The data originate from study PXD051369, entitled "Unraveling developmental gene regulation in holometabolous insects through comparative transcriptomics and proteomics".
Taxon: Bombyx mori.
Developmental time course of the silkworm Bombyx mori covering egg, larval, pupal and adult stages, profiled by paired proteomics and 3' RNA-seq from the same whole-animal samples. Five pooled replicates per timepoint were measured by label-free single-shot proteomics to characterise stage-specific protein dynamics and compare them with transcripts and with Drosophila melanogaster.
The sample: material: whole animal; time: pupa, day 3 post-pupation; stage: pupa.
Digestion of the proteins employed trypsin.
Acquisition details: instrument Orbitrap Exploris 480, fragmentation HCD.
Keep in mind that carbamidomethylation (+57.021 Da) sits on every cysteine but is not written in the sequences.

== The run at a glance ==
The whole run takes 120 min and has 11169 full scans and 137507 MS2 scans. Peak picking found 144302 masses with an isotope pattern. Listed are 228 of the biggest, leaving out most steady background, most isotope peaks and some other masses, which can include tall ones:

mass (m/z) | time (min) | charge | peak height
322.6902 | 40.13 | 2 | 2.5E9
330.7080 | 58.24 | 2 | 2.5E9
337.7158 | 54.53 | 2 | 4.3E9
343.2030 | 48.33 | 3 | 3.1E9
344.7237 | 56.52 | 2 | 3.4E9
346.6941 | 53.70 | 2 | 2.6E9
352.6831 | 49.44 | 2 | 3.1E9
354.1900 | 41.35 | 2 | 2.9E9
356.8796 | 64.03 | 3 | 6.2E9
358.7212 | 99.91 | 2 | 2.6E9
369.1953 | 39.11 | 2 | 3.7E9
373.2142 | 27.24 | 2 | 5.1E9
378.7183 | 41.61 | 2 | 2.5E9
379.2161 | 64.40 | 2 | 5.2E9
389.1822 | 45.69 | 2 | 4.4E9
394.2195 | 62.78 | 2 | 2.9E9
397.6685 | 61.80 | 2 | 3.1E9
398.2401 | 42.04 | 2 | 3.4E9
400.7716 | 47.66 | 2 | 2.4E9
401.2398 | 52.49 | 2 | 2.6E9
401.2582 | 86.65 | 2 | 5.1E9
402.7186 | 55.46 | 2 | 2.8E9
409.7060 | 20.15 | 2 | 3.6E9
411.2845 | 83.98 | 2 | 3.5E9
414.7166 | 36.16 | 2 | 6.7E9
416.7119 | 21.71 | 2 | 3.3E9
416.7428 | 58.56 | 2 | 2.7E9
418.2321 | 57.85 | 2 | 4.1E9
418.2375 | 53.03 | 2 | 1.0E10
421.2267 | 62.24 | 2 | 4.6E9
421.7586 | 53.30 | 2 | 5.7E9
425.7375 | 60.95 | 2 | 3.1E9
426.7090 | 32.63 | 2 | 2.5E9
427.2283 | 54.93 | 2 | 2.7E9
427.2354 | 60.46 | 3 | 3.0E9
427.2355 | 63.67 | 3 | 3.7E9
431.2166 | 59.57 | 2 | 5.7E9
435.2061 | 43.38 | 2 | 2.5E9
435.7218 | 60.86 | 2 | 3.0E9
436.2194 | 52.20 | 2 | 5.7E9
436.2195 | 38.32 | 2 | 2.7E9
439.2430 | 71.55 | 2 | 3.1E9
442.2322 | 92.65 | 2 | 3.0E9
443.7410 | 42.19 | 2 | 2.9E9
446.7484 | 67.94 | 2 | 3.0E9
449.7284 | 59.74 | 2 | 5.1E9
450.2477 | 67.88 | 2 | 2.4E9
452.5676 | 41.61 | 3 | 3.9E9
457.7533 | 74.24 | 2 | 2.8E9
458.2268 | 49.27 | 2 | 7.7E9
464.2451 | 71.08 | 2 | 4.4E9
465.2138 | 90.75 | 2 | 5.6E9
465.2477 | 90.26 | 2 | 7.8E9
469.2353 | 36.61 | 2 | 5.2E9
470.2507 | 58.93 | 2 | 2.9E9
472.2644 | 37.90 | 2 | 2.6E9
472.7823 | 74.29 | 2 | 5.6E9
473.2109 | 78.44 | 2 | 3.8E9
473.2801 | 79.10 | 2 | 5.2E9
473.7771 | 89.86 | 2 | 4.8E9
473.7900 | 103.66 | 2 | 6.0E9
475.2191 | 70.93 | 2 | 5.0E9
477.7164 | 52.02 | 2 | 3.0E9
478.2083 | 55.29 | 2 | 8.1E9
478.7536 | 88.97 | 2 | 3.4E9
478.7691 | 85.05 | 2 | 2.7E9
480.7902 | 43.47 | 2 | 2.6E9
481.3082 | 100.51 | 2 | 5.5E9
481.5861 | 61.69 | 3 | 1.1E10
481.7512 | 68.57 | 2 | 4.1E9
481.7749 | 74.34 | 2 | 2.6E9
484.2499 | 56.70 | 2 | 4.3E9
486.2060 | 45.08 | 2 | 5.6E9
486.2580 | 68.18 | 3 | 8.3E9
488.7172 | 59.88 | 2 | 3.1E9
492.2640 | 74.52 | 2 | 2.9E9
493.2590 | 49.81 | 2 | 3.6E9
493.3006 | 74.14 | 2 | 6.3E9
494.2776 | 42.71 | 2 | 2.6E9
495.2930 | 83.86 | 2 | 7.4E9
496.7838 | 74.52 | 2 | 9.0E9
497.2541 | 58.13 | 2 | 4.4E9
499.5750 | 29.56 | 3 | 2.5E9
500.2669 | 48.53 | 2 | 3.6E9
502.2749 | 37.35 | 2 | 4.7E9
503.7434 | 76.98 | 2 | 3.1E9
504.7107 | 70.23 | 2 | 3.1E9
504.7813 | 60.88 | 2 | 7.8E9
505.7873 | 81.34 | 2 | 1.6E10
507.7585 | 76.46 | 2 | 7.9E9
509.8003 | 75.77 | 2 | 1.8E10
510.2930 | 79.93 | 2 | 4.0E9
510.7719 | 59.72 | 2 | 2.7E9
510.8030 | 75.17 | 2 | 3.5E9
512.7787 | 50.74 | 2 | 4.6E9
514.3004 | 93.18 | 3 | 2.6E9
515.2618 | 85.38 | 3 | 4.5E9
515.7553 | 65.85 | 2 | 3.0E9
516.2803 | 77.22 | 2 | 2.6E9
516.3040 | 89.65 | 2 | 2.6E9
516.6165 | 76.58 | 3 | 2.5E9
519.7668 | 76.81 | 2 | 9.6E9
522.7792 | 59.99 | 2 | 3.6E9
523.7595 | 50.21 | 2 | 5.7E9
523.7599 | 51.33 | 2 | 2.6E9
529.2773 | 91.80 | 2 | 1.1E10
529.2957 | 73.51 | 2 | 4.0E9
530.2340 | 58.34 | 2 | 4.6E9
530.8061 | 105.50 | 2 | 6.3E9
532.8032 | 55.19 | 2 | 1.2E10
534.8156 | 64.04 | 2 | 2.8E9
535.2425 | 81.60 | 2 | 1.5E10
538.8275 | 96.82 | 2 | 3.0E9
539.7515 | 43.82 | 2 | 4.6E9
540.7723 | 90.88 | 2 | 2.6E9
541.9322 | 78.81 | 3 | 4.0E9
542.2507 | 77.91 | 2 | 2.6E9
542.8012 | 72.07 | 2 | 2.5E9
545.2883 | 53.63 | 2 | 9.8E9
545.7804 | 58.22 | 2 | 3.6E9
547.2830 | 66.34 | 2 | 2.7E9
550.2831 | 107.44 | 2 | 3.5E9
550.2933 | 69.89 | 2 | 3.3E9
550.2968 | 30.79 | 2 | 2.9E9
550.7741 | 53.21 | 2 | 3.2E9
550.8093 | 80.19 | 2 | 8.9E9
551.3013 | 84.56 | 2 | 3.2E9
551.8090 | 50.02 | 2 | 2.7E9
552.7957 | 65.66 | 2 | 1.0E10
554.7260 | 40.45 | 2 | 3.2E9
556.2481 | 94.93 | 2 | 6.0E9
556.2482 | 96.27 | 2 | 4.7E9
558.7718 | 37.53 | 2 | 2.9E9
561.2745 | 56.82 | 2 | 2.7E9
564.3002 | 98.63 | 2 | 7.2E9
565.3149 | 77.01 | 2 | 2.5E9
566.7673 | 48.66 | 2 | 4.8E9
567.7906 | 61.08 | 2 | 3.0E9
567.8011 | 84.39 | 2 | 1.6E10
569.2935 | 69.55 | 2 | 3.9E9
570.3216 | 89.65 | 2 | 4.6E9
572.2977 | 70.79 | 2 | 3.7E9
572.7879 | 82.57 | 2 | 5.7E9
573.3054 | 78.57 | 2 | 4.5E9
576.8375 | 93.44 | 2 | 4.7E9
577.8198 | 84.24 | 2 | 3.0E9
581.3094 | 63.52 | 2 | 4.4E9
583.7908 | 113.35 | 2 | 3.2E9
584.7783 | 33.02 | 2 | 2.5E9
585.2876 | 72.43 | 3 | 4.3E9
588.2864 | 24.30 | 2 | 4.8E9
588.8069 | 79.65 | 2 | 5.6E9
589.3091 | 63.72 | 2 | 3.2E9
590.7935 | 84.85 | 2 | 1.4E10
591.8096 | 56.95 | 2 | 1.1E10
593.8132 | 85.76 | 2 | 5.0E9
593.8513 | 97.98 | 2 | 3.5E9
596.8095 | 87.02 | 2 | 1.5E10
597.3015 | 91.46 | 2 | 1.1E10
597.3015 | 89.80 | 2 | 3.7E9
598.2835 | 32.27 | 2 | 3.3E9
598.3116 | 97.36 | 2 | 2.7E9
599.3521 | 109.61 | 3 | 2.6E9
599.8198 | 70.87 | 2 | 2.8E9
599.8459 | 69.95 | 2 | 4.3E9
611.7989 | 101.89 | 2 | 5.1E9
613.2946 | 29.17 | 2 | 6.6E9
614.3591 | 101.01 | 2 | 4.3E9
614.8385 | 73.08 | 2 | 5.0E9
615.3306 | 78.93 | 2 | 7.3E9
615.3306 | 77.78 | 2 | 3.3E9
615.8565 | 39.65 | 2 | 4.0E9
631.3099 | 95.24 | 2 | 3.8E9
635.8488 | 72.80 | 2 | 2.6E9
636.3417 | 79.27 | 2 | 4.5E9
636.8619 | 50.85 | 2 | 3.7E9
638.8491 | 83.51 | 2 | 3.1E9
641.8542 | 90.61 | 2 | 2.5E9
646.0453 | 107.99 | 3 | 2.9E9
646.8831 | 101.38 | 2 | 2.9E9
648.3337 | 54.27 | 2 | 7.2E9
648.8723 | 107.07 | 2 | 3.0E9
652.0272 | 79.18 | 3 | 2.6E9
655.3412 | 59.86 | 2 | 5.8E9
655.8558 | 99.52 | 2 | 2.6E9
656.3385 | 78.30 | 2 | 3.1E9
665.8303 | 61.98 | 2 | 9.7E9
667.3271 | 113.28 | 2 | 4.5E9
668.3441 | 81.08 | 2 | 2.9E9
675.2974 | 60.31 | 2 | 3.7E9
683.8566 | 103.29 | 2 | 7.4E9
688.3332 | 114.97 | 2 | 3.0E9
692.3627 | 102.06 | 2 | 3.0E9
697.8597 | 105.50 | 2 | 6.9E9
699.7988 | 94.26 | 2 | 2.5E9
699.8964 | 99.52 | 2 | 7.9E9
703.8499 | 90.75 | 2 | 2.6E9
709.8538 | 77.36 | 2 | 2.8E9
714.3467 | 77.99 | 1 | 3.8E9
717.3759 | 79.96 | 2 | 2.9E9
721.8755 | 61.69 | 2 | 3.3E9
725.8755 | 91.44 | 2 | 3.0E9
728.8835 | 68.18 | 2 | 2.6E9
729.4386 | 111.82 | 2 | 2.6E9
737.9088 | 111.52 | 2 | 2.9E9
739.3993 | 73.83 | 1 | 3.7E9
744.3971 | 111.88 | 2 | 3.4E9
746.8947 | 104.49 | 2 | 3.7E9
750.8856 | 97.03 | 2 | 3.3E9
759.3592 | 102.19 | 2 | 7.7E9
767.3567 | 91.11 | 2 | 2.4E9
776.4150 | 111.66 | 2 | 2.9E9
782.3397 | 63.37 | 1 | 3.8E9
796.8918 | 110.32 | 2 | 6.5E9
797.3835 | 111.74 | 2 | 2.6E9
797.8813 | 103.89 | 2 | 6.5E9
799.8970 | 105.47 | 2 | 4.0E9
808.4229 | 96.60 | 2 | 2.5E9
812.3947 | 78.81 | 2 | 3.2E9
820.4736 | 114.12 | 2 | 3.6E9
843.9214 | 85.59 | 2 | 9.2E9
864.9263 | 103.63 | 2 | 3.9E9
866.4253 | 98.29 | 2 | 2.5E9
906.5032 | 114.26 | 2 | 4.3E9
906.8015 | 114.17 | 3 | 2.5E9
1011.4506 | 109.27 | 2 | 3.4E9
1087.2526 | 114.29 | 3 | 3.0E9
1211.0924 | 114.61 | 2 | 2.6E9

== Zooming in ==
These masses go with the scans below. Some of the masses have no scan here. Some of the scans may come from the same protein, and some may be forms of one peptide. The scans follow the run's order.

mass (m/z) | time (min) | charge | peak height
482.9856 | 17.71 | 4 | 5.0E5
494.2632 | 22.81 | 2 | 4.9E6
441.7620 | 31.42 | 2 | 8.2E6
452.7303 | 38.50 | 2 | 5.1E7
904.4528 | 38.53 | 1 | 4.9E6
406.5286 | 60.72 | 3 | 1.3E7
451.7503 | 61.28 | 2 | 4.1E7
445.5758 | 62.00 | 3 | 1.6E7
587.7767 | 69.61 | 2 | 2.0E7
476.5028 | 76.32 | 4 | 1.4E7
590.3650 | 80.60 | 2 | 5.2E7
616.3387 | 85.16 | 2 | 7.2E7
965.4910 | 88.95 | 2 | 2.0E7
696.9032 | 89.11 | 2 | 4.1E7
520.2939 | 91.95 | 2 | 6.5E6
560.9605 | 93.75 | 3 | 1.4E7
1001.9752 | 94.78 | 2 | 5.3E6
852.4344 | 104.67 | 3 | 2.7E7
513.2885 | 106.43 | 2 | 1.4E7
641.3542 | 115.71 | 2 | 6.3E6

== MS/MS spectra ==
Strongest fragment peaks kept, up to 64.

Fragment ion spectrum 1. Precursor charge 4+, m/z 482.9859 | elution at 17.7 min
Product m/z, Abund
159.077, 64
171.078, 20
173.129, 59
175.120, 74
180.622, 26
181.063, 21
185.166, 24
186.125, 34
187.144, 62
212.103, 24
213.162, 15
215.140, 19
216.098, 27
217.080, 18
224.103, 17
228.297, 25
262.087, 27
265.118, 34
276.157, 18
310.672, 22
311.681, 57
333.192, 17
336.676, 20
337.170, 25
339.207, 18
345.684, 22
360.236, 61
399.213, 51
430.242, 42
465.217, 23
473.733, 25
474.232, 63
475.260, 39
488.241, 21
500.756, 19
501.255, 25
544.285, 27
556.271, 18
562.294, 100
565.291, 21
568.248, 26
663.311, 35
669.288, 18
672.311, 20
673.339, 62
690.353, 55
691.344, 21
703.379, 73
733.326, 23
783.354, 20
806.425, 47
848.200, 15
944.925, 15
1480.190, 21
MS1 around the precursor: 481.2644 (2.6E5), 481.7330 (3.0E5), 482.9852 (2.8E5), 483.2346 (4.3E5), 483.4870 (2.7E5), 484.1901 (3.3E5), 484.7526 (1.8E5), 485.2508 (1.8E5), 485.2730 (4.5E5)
Proposed sequence: SQHTNTNQQSLQSN(deam)GKR, probability 0.99
Explained peaks: 562.294 = y(5), 175.120 = y(1), 673.339 = y(6)-NH3, 360.236 = y(3), 690.353 = y(6), 475.260 = y(4), 544.285 = y(5)-H2O, 216.098 = b(2), 180.622 = y(3)(2+), 568.248 = b(5), 337.170 = y(6)-NH3(2+), 501.255 = y(9)-NH3(2+), 345.684 = y(6)(2+), 565.291 = y(10)-NH3(2+), 336.676 = y(6)-H2O(2+), 500.756 = y(9)-H2O(2+), 669.288 = b(6)

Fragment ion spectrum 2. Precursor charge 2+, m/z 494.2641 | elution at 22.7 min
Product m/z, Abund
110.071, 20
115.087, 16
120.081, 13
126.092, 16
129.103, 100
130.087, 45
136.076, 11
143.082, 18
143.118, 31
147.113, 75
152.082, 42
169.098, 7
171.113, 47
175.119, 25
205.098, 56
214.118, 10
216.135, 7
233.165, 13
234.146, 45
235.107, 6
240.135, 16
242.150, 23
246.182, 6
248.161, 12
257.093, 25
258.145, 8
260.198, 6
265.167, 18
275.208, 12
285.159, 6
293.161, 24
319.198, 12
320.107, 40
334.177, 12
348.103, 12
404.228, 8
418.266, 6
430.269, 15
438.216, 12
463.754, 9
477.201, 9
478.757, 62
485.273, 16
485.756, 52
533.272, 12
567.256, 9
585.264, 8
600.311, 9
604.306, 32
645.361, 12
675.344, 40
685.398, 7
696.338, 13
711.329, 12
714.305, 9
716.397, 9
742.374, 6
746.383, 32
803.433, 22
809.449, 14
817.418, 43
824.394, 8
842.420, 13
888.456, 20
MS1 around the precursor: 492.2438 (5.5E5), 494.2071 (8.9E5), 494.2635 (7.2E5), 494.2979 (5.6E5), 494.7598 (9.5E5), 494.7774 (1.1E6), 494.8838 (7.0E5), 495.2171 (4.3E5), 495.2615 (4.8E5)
Proposed sequence: VAAAAAETQR, probability 0.99
Explained peaks: 485.756 = prec-NH3(2+), 171.113 = b(2), 817.418 = y(8), 675.344 = y(6), 746.383 = y(7), 604.306 = y(5), 143.118 = a(2), 175.119 = y(1), 242.150 = b(3), 888.456 = y(9), 533.272 = y(4), 214.118 = internal AAA, 404.228 = y(3)

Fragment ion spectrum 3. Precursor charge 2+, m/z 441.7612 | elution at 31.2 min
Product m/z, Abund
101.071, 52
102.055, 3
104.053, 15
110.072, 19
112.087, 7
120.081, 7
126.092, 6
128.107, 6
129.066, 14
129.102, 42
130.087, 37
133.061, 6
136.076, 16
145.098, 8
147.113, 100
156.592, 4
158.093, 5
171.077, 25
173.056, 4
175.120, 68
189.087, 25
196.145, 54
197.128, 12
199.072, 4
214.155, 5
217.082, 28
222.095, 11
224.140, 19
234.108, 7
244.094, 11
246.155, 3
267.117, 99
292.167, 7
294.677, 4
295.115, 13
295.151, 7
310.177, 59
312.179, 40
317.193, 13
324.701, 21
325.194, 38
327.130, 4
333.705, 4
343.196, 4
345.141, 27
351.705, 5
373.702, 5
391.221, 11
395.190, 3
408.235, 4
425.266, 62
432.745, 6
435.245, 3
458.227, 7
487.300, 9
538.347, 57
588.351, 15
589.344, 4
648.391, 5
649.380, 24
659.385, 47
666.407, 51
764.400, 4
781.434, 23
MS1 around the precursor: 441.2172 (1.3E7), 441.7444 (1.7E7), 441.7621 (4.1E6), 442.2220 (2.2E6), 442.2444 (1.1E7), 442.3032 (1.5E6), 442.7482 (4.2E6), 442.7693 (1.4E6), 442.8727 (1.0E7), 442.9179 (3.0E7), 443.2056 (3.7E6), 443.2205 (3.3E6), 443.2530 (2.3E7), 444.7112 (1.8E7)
Proposed sequence: AGPVAAVAAR, probability 0.60
Explained peaks: 175.120 = y(1), 101.071 = a(2), 129.066 = b(2), 317.193 = y(3), 487.300 = y(5), 112.087 = immonium R-NH3, 158.093 = y(1)-NH3, 246.155 = y(2)
Further peaks fit a co-eluting peptide: TDQLLHR (2+), giving 217.082 = b(2), 312.179 = y(2), 345.141 = b(3), 425.266 = y(3), 458.227 = b(4), 538.347 = y(4), 666.407 = y(5), 781.434 = y(6)

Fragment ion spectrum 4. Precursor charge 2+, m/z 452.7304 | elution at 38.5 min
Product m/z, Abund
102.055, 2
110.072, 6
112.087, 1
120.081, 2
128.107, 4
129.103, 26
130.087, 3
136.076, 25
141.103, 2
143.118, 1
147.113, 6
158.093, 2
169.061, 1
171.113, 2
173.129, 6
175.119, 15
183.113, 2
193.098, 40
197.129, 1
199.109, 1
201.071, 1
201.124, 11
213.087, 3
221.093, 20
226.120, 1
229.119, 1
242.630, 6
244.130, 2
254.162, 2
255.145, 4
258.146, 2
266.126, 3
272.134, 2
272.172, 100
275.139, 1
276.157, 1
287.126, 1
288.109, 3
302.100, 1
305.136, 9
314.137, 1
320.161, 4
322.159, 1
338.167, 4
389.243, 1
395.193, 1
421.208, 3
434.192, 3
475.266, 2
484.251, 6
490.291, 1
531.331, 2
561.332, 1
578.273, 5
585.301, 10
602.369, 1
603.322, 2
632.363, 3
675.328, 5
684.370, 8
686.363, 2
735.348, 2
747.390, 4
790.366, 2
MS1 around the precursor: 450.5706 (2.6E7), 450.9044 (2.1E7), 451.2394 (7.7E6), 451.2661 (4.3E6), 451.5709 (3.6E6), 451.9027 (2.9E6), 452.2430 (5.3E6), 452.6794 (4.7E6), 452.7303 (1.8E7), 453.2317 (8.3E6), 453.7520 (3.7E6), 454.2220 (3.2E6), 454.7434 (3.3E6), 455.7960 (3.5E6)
Proposed sequence: GYVTPDPR, probability 0.98
Explained peaks: 272.172 = y(2), 193.098 = a(2), 136.076 = immonium Y, 221.093 = b(2), 175.119 = y(1), 201.124 = internal VT, 585.301 = y(5), 684.370 = y(6), 484.251 = y(4), 242.630 = y(4)(2+), 173.129 = internal VT-CO, 320.161 = b(3), 255.145 = y(2)-NH3, 213.087 = internal PD, 421.208 = b(4), 158.093 = y(1)-NH3, 171.113 = internal TP-CO, 183.113 = internal VT-H2O, 254.162 = y(2)-H2O, 199.109 = internal TP, 112.087 = immonium R-NH3, 314.137 = internal TPD

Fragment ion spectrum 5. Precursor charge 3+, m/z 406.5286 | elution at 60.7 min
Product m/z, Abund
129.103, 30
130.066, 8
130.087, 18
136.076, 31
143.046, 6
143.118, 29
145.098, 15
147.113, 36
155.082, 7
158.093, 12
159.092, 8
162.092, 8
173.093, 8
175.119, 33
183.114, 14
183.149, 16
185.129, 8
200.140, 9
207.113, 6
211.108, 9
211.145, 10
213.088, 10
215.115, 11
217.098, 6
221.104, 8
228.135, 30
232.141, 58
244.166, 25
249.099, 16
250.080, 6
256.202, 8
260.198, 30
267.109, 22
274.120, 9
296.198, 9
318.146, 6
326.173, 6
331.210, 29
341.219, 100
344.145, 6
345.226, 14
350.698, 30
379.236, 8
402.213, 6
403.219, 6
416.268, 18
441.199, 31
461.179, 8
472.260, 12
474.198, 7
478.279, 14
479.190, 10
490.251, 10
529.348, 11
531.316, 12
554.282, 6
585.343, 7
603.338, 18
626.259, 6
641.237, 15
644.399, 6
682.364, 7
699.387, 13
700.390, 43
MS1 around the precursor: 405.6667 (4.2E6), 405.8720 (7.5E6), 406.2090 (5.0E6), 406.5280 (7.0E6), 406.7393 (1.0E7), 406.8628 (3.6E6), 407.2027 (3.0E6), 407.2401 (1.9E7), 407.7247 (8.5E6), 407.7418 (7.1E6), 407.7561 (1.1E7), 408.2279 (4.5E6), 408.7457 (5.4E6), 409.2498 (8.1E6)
Proposed sequence: EHPDFNFVGR, probability 0.99
Explained peaks: 232.141 = y(2), 175.119 = y(1), 331.210 = y(3), 267.109 = b(2), 249.099 = b(2)-H2O, 478.279 = y(4), 158.093 = y(1)-NH3, 215.115 = y(2)-NH3, 479.190 = b(4), 461.179 = b(4)-H2O, 474.198 = internal PDFN, 626.259 = b(5)
Further peaks fit a co-eluting peptide: IPLDDLK (2+), giving 147.113 = y(1), 211.145 = b(2), 260.198 = y(2), 490.251 = y(4), 554.282 = b(5), 603.338 = y(5), 700.390 = y(6)

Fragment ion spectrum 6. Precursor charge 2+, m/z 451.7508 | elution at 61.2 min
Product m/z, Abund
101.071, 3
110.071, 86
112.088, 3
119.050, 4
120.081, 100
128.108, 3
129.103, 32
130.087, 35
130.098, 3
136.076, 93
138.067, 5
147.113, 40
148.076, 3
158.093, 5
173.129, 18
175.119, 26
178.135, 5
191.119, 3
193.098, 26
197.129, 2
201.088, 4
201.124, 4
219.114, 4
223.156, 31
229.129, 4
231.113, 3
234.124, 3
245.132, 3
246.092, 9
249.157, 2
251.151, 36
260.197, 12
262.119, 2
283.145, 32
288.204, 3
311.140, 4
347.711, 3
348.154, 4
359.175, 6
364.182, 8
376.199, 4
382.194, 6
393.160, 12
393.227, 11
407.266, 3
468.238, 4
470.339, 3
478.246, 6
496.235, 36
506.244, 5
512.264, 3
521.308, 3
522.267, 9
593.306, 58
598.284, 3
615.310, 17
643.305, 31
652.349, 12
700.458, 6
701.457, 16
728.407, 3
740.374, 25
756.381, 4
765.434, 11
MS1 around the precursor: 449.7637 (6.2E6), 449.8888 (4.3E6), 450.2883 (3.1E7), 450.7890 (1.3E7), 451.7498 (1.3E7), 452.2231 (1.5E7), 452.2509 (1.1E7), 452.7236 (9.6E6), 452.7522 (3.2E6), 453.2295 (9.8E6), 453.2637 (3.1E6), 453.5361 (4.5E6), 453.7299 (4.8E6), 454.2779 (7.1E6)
Proposed sequence: HLMNFLK, probability 0.99
Explained peaks: 120.081 = immonium F, 110.071 = immonium H, 147.113 = y(1), 496.235 = b(4), 251.151 = b(2), 130.087 = y(1)-NH3, 129.103 = y(1)-H2O, 223.156 = a(2), 643.305 = b(5), 615.310 = a(5), 393.160 = internal MNF, 260.197 = y(2), 652.349 = y(5), 765.434 = y(6), 246.092 = internal MN, 364.182 = b(3)-H2O, 382.194 = b(3), 359.175 = internal LMN, 506.244 = internal LMNF, 756.381 = b(6), 468.238 = a(4), 245.132 = internal LM, 234.124 = internal NF-CO, 521.308 = y(4), 407.266 = y(3), 262.119 = internal NF

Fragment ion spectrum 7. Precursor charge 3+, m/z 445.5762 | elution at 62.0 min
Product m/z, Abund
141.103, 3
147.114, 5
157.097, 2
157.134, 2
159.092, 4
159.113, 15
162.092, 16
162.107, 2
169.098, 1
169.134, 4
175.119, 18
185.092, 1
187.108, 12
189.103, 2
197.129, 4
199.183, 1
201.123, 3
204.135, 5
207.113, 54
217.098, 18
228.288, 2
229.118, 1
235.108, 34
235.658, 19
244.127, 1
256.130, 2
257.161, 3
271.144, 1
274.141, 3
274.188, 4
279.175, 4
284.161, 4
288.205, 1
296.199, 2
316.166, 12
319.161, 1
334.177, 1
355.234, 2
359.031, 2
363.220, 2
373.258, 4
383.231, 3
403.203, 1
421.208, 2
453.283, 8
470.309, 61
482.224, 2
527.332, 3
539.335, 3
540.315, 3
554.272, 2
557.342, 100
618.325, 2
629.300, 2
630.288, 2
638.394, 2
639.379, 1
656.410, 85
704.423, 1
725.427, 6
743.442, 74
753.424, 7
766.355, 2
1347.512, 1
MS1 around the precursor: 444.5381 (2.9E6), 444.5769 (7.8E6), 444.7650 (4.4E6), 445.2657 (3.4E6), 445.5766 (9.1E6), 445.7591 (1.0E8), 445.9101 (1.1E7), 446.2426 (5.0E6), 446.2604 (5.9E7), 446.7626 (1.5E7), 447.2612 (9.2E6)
Proposed sequence: VKDLIHFYDGK, probability 0.90
Explained peaks: 187.108 = y(2)-NH3, 204.135 = y(2), 147.114 = y(1), 482.224 = y(4), 554.272 = y(9)(2+), 629.300 = y(5), 766.355 = y(6), 618.325 = y(10)(2+), 319.161 = y(3)
Further peaks fit a co-eluting peptide: FSVSPVVR (2+), giving 175.119 = y(1), 235.108 = b(2), 274.188 = y(2), 334.177 = b(3), 373.258 = y(3), 421.208 = b(4), 470.309 = y(4), 557.342 = y(5), 656.410 = y(6), 743.442 = y(7)

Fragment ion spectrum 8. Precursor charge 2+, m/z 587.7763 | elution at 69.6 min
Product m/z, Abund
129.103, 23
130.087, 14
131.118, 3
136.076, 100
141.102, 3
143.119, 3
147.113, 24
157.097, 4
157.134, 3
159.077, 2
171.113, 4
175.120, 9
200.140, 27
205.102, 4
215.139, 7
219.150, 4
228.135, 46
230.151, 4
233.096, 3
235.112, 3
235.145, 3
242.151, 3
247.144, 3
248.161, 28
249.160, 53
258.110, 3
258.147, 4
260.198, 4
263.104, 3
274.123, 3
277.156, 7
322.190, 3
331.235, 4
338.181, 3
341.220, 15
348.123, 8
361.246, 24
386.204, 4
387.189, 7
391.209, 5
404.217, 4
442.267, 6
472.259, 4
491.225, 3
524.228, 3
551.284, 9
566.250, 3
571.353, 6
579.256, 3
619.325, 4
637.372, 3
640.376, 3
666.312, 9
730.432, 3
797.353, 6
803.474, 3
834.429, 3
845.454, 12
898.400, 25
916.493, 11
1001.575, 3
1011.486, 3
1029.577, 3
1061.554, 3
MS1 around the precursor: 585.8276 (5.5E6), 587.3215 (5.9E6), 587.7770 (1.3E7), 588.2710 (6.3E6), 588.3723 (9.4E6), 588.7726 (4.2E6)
Proposed sequence: YITMDFQEK, probability 0.99
Explained peaks: 136.076 = immonium Y, 249.160 = a(2), 898.400 = y(7), 147.113 = y(1), 129.103 = y(1)-H2O, 130.087 = y(1)-NH3, 551.284 = y(4), 666.312 = y(5), 348.123 = internal TMD, 277.156 = b(2), 215.139 = internal IT, 387.189 = y(3)-NH3, 797.353 = y(6), 258.147 = y(2)-H2O, 386.204 = y(3)-H2O, 205.102 = internal TM-CO, 404.217 = y(3), 263.104 = internal DF, 233.096 = internal TM, 258.110 = internal QE, 1011.486 = y(8)

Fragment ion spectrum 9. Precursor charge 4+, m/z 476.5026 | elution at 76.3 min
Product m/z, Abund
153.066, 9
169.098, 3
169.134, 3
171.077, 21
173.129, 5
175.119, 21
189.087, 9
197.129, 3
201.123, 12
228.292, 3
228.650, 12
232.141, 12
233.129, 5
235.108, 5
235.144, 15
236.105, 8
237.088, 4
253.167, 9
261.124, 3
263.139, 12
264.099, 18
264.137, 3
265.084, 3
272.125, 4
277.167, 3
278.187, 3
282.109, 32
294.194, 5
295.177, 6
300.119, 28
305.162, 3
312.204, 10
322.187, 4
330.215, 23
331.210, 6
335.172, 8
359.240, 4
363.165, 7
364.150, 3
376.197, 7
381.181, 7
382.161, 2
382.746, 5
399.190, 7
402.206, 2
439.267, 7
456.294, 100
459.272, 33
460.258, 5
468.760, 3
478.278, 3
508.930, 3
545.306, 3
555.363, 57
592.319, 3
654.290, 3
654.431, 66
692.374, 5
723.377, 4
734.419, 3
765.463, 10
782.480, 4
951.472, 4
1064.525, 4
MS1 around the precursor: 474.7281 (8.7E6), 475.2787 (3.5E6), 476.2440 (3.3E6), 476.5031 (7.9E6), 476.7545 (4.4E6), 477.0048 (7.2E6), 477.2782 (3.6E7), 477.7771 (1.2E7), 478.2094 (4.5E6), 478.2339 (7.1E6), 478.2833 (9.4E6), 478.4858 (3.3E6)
Against scan 5, the neutral mass is about 685.42 Da heavier. Recurring here: that scan's y(1), y(2), y(3) and y(4).
Proposed sequence: VYVPVKEHPDFNFVGR, probability 0.90
Explained peaks: 175.119 = y(1), 235.144 = a(2), 232.141 = y(2), 263.139 = b(2), 331.210 = y(3), 951.472 = y(8), 478.278 = y(4), 592.319 = y(5)

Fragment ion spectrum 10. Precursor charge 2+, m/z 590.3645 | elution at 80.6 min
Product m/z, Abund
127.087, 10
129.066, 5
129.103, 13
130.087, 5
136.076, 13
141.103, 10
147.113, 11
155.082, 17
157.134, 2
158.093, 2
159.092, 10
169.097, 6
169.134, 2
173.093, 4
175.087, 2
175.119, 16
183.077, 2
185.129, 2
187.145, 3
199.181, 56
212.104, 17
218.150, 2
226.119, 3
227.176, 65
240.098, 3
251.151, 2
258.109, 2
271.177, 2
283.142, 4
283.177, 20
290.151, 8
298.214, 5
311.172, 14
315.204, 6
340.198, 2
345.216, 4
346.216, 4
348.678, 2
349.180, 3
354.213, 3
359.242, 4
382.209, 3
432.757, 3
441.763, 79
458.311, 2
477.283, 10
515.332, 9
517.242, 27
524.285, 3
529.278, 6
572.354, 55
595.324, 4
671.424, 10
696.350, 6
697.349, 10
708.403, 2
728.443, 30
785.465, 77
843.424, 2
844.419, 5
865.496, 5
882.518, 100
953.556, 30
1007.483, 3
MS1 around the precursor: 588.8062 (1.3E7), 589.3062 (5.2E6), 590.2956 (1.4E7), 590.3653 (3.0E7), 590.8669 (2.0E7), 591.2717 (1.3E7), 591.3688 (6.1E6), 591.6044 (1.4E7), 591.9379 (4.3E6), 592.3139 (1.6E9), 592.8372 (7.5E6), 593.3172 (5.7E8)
Proposed sequence: LLAPGGVGGVALR, probability 0.99
Explained peaks: 882.518 = y(10), 441.763 = y(10)(2+), 785.465 = y(9), 227.176 = b(2), 199.181 = a(2), 572.354 = y(6), 953.556 = y(11), 728.443 = y(8), 212.104 = internal PGG, 155.082 = internal PG, 175.119 = y(1), 311.172 = internal PGGV, 141.103 = internal AP-CO, 671.424 = y(7), 127.087 = internal PG-CO, 477.283 = y(11)(2+), 515.332 = y(5), 169.097 = internal AP, 298.214 = b(3), 865.496 = y(10)-NH3, 359.242 = y(3), 283.142 = internal APGG, 226.119 = internal APG, 271.177 = y(2)-NH3, 185.129 = internal LA, 458.311 = y(4), 157.134 = internal LA-CO, 158.093 = y(1)-NH3

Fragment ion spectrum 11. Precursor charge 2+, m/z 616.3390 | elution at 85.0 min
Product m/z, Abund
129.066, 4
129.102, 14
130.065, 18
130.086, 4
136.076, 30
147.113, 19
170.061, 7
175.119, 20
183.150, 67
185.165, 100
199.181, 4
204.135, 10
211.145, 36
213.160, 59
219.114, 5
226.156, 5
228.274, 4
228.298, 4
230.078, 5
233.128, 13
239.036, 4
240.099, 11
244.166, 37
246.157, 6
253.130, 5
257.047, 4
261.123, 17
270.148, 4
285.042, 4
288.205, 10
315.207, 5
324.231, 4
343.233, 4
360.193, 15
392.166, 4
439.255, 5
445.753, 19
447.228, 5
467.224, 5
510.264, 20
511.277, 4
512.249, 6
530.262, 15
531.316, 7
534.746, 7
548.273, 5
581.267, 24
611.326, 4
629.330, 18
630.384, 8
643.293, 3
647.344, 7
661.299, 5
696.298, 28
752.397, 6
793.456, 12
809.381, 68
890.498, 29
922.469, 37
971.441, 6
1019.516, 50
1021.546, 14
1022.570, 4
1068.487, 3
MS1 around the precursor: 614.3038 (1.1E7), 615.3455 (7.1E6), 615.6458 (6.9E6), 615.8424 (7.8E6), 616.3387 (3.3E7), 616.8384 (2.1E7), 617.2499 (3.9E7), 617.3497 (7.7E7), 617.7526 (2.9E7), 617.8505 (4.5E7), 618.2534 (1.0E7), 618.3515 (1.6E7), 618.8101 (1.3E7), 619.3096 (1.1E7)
Proposed sequence: IVPLLDNYER, probability 0.99
Explained peaks: 185.165 = a(2), 809.381 = y(6), 183.150 = internal PL-CO, 213.160 = b(2), 1019.516 = y(8), 922.469 = y(7), 211.145 = internal PL, 136.076 = immonium Y, 696.298 = y(5), 581.267 = y(4), 175.119 = y(1), 510.264 = y(8)(2+), 467.224 = y(3), 439.255 = internal PLLD, 230.078 = internal DN, 324.231 = internal PLL

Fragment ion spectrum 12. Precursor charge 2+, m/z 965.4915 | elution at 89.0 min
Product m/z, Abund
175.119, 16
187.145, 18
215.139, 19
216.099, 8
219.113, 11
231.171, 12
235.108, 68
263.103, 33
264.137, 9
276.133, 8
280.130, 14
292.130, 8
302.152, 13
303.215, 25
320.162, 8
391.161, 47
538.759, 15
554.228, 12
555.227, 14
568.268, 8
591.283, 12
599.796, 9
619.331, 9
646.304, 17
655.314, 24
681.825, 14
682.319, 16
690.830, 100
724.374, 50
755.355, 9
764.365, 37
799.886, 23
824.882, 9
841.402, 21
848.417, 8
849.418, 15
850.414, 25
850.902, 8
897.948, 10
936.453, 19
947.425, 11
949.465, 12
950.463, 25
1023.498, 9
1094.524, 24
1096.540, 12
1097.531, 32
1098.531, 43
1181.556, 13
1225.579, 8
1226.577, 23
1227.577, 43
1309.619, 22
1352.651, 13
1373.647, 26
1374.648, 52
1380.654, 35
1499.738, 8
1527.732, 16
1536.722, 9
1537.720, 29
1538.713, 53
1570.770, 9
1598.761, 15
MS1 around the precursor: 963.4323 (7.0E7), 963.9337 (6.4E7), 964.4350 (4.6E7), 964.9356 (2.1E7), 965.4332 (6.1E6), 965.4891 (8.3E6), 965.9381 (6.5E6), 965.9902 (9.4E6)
Proposed sequence: RPPTSGQPDSASQAFATLV, probability 0.99
Explained peaks: 690.830 = b(14)(2+), 1374.648 = y(14)-NH3, 724.374 = b(7), 764.365 = b(15)(2+), 1380.654 = b(14), 850.414 = b(17)(2+), 655.314 = b(13)(2+), 1094.524 = b(11), 799.886 = b(16)(2+), 1309.619 = b(13), 841.402 = b(17)-H2O(2+), 215.139 = internal TL, 936.453 = b(9), 187.145 = internal TL-CO, 646.304 = b(13)-H2O(2+), 682.319 = b(14)-NH3(2+), 1527.732 = b(15), 538.759 = b(11)-H2O(2+), 1598.761 = b(16), 681.825 = b(14)-H2O(2+), 302.152 = internal FAT-H2O, 1181.556 = b(12), 1352.651 = a(14), 591.283 = b(12)(2+), 231.171 = y(2), 219.113 = internal AF, 897.948 = b(18)-H2O(2+), 1023.498 = b(10), 1570.770 = a(16), 755.355 = b(15)-H2O(2+), 320.162 = internal FAT, 216.099 = internal SQ, 1499.738 = a(15)

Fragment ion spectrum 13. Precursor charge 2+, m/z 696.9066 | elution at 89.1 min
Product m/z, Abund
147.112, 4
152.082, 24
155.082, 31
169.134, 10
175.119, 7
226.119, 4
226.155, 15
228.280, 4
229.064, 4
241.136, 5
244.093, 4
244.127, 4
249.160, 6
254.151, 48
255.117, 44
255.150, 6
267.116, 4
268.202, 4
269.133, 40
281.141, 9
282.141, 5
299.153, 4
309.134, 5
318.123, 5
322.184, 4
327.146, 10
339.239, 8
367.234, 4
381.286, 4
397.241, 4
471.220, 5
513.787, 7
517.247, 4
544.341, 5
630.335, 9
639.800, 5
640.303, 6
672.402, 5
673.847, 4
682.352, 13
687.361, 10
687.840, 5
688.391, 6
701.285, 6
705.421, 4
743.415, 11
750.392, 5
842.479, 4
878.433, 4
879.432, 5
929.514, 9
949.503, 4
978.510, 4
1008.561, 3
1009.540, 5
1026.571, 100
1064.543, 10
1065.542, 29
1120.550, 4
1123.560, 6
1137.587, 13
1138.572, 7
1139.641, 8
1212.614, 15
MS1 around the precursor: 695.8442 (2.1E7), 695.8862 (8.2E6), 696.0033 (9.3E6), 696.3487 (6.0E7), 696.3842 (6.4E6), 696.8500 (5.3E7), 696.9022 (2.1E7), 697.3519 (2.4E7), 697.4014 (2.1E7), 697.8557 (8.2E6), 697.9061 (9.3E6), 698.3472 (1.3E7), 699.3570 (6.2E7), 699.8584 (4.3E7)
Proposed sequence: GPVLPSVILNNNR, probability 0.90
Explained peaks: 1026.571 = y(9), 254.151 = b(3), 155.082 = b(2), 226.155 = a(3), 743.415 = y(6), 929.514 = y(8), 630.335 = y(5), 339.239 = a(4), 1139.641 = y(10), 175.119 = y(1), 513.787 = y(9)(2+), 688.391 = prec-NH3(2+), 1009.540 = y(9)-NH3, 517.247 = y(4), 367.234 = b(4), 397.241 = internal VLPS, 842.479 = y(7), 1008.561 = y(9)-H2O

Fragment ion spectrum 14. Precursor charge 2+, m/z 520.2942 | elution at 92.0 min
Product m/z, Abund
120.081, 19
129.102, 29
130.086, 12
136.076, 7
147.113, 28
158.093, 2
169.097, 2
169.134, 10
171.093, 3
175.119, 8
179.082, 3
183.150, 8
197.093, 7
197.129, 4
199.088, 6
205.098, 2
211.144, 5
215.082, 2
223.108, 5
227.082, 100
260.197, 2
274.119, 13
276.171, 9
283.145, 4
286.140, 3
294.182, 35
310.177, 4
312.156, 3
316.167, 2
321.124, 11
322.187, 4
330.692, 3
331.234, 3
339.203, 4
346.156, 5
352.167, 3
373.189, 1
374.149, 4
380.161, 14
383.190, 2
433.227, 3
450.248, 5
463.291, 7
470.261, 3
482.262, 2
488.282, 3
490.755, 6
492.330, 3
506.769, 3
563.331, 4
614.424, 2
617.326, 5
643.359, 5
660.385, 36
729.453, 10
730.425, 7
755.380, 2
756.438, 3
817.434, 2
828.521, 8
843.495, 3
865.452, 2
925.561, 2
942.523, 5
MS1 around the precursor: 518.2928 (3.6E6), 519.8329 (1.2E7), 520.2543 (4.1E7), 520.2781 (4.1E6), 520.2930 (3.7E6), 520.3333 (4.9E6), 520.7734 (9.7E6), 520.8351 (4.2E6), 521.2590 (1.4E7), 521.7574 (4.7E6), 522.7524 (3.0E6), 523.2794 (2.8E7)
Proposed sequence: LAPSTFIYK, probability 0.40
Explained peaks: 129.102 = y(1)-H2O, 147.113 = y(1), 120.081 = immonium F, 130.086 = y(1)-NH3, 136.076 = immonium Y, 617.326 = b(6), 310.177 = y(2), 470.261 = b(5)

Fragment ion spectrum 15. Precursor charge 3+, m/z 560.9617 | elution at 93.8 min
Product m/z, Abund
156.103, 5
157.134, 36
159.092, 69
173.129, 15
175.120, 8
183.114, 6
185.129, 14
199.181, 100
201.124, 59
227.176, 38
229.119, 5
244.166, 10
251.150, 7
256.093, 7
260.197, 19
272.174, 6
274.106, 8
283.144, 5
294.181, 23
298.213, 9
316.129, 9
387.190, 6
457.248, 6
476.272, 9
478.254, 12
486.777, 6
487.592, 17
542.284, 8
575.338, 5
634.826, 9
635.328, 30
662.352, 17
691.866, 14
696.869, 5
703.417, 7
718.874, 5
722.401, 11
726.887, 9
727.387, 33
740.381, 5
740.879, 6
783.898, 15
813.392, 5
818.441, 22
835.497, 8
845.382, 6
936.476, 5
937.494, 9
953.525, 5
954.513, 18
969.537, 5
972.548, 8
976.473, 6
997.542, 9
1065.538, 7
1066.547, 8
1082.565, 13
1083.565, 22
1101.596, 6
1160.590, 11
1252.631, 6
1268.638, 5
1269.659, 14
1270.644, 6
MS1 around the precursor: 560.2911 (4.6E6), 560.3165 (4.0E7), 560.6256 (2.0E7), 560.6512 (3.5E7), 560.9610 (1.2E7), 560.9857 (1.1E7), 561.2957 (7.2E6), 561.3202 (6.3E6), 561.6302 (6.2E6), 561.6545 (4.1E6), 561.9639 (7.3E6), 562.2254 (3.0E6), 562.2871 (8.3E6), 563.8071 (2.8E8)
Proposed sequence: ISSSGFEHIFVSELK as its M+1 isotope, probability 0.99
Explained peaks: 201.124 = b(2), 1083.565 = y(9)-H2O, 260.197 = y(2), 173.129 = a(2), 783.898 = y(14)(2+), 722.401 = y(6), 476.272 = y(4), 835.497 = y(7), 972.548 = y(8), 1101.596 = y(9), 740.879 = y(13)(2+) 13C, 845.382 = b(8), 486.777 = y(8)(2+), 183.114 = b(2)-H2O, 740.381 = y(13)(2+), 575.338 = y(5), 696.869 = y(12)(2+)

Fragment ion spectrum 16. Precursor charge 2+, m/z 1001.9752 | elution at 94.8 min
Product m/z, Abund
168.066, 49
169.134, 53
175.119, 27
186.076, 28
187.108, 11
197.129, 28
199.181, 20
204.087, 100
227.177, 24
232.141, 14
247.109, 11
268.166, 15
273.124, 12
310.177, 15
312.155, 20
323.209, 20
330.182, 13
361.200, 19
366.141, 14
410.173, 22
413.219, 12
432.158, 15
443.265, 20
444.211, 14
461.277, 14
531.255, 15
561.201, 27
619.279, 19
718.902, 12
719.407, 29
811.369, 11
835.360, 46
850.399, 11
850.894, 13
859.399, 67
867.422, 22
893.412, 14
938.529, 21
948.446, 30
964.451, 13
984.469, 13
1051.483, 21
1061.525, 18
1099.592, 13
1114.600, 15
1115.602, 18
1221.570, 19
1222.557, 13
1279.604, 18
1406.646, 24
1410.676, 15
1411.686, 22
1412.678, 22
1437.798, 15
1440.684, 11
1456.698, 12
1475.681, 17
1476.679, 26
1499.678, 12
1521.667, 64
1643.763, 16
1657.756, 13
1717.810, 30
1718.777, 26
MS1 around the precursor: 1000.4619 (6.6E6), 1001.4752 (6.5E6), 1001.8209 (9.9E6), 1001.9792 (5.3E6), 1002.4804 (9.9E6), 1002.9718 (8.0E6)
Proposed sequence: VSVPVN(deam)GQCLITDEEWR, probability 0.90
Explained peaks: 859.399 = y(14)(2+), 1521.667 = y(12), 835.360 = y(6), 948.446 = y(7), 175.119 = y(1), 1406.646 = y(11), 312.155 = internal PVN(deam), 1221.570 = y(9), 361.200 = y(2), 619.279 = y(4), 1061.525 = y(8), 268.166 = b(3)-H2O, 850.894 = y(14)-NH3(2+), 187.108 = b(2), 850.399 = y(14)-H2O(2+)

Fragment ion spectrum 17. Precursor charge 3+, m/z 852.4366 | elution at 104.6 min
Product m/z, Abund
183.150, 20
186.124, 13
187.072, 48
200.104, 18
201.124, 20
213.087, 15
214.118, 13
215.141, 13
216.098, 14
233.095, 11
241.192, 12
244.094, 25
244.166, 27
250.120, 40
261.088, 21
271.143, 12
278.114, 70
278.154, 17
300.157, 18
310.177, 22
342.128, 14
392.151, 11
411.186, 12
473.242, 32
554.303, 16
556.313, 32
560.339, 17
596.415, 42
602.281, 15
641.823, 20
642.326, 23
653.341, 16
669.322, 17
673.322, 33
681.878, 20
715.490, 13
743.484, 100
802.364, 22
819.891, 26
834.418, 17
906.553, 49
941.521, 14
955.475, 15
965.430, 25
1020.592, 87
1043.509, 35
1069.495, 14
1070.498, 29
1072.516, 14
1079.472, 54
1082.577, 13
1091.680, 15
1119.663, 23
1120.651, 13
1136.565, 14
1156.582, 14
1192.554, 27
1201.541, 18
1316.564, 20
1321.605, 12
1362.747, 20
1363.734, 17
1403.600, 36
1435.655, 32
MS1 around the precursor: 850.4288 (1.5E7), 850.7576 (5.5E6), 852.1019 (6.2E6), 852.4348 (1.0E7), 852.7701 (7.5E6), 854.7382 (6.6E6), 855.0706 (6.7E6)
Proposed sequence: NYNPILNTDFLLHESGGIPNTPK as its M+1 isotope, probability 0.40; or NYNPILN(deam)TDFLLHESGGIPNTPK, probability 0.10
A deamidated peptide is hard to tell from a heavier isotope of the unmodified one.
Explained peaks, assuming the first: 278.114 = b(2), 250.120 = a(2), 556.313 = y(5), 1192.554 = b(10), 244.166 = y(2), 261.088 = b(2)-NH3, 1362.747 = y(13), 681.878 = y(13)(2+), 834.418 = b(14)-NH3(2+), 602.281 = b(5), 1136.565 = y(11), 392.151 = b(3)

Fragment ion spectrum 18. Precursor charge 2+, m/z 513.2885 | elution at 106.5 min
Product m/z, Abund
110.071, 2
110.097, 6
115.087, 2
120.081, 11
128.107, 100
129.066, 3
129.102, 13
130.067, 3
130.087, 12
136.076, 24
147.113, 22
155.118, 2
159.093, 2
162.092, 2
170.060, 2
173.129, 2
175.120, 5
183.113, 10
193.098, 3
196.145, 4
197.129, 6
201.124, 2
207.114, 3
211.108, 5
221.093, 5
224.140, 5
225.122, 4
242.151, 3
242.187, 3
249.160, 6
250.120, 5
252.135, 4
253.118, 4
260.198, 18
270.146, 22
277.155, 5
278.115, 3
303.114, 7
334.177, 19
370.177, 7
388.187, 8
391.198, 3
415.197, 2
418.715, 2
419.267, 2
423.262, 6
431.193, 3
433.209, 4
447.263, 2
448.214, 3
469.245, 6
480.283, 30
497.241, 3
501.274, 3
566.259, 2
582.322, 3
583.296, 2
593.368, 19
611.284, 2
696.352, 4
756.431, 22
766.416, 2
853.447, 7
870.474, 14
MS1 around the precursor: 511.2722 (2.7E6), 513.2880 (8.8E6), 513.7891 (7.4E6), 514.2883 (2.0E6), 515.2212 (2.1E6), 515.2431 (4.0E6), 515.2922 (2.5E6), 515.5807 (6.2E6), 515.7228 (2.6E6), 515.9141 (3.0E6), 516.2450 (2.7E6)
Proposed sequence: (ac)-LNYLGYLK, probability 0.80
Explained peaks: 128.107 = a(1), 480.283 = y(4), 136.076 = immonium Y, 270.146 = b(2), 147.113 = y(1), 756.431 = y(6), 593.368 = y(5), 334.177 = internal YLG, 260.198 = y(2), 870.474 = y(7), 129.102 = y(1)-H2O, 130.087 = y(1)-NH3, 853.447 = y(7)-NH3, 249.160 = internal YL-CO, 423.262 = y(3), 250.120 = internal NY-CO, 277.155 = internal YL, 221.093 = internal GY, 252.135 = b(2)-H2O, 253.118 = b(2)-NH3, 433.209 = b(3), 242.151 = a(2), 193.098 = internal GY-CO, 278.115 = internal NY, 242.187 = y(2)-H2O, 497.241 = internal YLGY, 391.198 = internal NYL, 447.263 = internal LGYL, 415.197 = b(3)-H2O

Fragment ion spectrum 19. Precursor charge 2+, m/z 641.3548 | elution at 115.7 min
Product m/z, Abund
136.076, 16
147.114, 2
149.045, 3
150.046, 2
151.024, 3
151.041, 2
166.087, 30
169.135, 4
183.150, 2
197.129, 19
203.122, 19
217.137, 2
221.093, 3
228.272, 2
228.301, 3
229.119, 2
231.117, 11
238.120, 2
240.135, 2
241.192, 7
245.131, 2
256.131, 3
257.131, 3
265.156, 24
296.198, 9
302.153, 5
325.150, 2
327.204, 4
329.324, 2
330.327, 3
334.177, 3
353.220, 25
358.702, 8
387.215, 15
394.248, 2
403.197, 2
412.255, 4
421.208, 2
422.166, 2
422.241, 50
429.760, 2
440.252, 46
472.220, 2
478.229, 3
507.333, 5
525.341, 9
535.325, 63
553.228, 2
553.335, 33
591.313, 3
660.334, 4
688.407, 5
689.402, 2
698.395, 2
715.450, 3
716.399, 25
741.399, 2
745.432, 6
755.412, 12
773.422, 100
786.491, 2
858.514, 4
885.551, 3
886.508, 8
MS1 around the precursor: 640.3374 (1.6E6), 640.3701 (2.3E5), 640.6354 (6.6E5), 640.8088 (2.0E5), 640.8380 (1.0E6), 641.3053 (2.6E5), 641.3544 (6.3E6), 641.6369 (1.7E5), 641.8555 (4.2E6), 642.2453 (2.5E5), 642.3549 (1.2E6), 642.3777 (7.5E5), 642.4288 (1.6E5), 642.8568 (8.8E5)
Proposed sequence: not identified

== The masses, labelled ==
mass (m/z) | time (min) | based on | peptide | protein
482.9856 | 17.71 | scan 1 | SQHTNTNQQSLQSN(deam)GKR | EndoU domain-containing protein (A0A8R2DNY0)
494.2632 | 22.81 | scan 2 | VAAAAAETQR | K Homology domain-containing protein (A0A8R1WJU1)
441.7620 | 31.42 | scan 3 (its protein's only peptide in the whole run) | AGPVAAVAAR (uncertain) | HECT-type E3 ubiquitin transferase (A0A8R2R1Y2), if the peptide is right (rests on one peptide)
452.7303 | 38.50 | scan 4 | GYVTPDPR | EndoU domain-containing protein (A0A8R2DNY0)
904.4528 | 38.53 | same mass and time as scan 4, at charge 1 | GYVTPDPR | EndoU domain-containing protein (A0A8R2DNY0)
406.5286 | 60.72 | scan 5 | EHPDFNFVGR | K Homology domain-containing protein (A0A8R1WJU1)
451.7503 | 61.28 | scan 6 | HLMNFLK | EndoU domain-containing protein (A0A8R2DNY0)
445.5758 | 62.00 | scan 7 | VKDLIHFYDGK | EndoU domain-containing protein (A0A8R2DNY0)
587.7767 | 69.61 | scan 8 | YITMDFQEK | EndoU domain-containing protein (A0A8R2DNY0)
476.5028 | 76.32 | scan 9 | VYVPVKEHPDFNFVGR | K Homology domain-containing protein (A0A8R1WJU1)
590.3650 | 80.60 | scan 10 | LLAPGGVGGVALR | K Homology domain-containing protein (A0A8R1WJU1)
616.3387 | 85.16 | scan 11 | IVPLLDNYER | EndoU domain-containing protein (A0A8R2DNY0)
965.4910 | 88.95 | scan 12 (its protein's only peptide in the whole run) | RPPTSGQPDSASQAFATLV | Hemolin (A0A8R2QV10) (rests on one peptide)
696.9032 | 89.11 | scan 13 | GPVLPSVILNNNR | EndoU domain-containing protein (A0A8R2DNY0)
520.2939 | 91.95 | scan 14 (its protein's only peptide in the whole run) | LAPSTFIYK (only a guess) | Mannosyltransferase (A0A8R2C4W6), if the peptide is right (rests on one peptide)
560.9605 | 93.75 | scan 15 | ISSSGFEHIFVSELK as its M+1 isotope | EndoU domain-containing protein (A0A8R2DNY0)
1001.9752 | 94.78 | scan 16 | VSVPVN(deam)GQCLITDEEWR | K Homology domain-containing protein (A0A8R1WJU1)
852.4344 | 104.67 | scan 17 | NYNPILNTDFLLHESGGIPNTPK as its M+1 isotope (only a guess) | EndoU domain-containing protein (A0A8R2DNY0), if the peptide is right
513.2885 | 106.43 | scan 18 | (ac)-LNYLGYLK (uncertain) | EndoU domain-containing protein (A0A8R2DNY0), if the peptide is right
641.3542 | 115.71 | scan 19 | unlabelled | -

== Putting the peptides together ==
- Scans 1, 4, 6, 7, 8, 11, 13 and 15: 8 peptides of EndoU domain-containing protein (A0A8R2DNY0). These scans cover residues 87-103, 159-169, 249-261, 295-303, 333-342, 373-379, 382-389 and 410-424 of its 536 residues. Scans 17 and 18 may belong here too.
- Scans 2, 5, 9, 10 and 16: 5 peptides of K Homology domain-containing protein (A0A8R1WJU1). These scans cover residues 78-93, 203-219 and 221-243 of its 344 residues.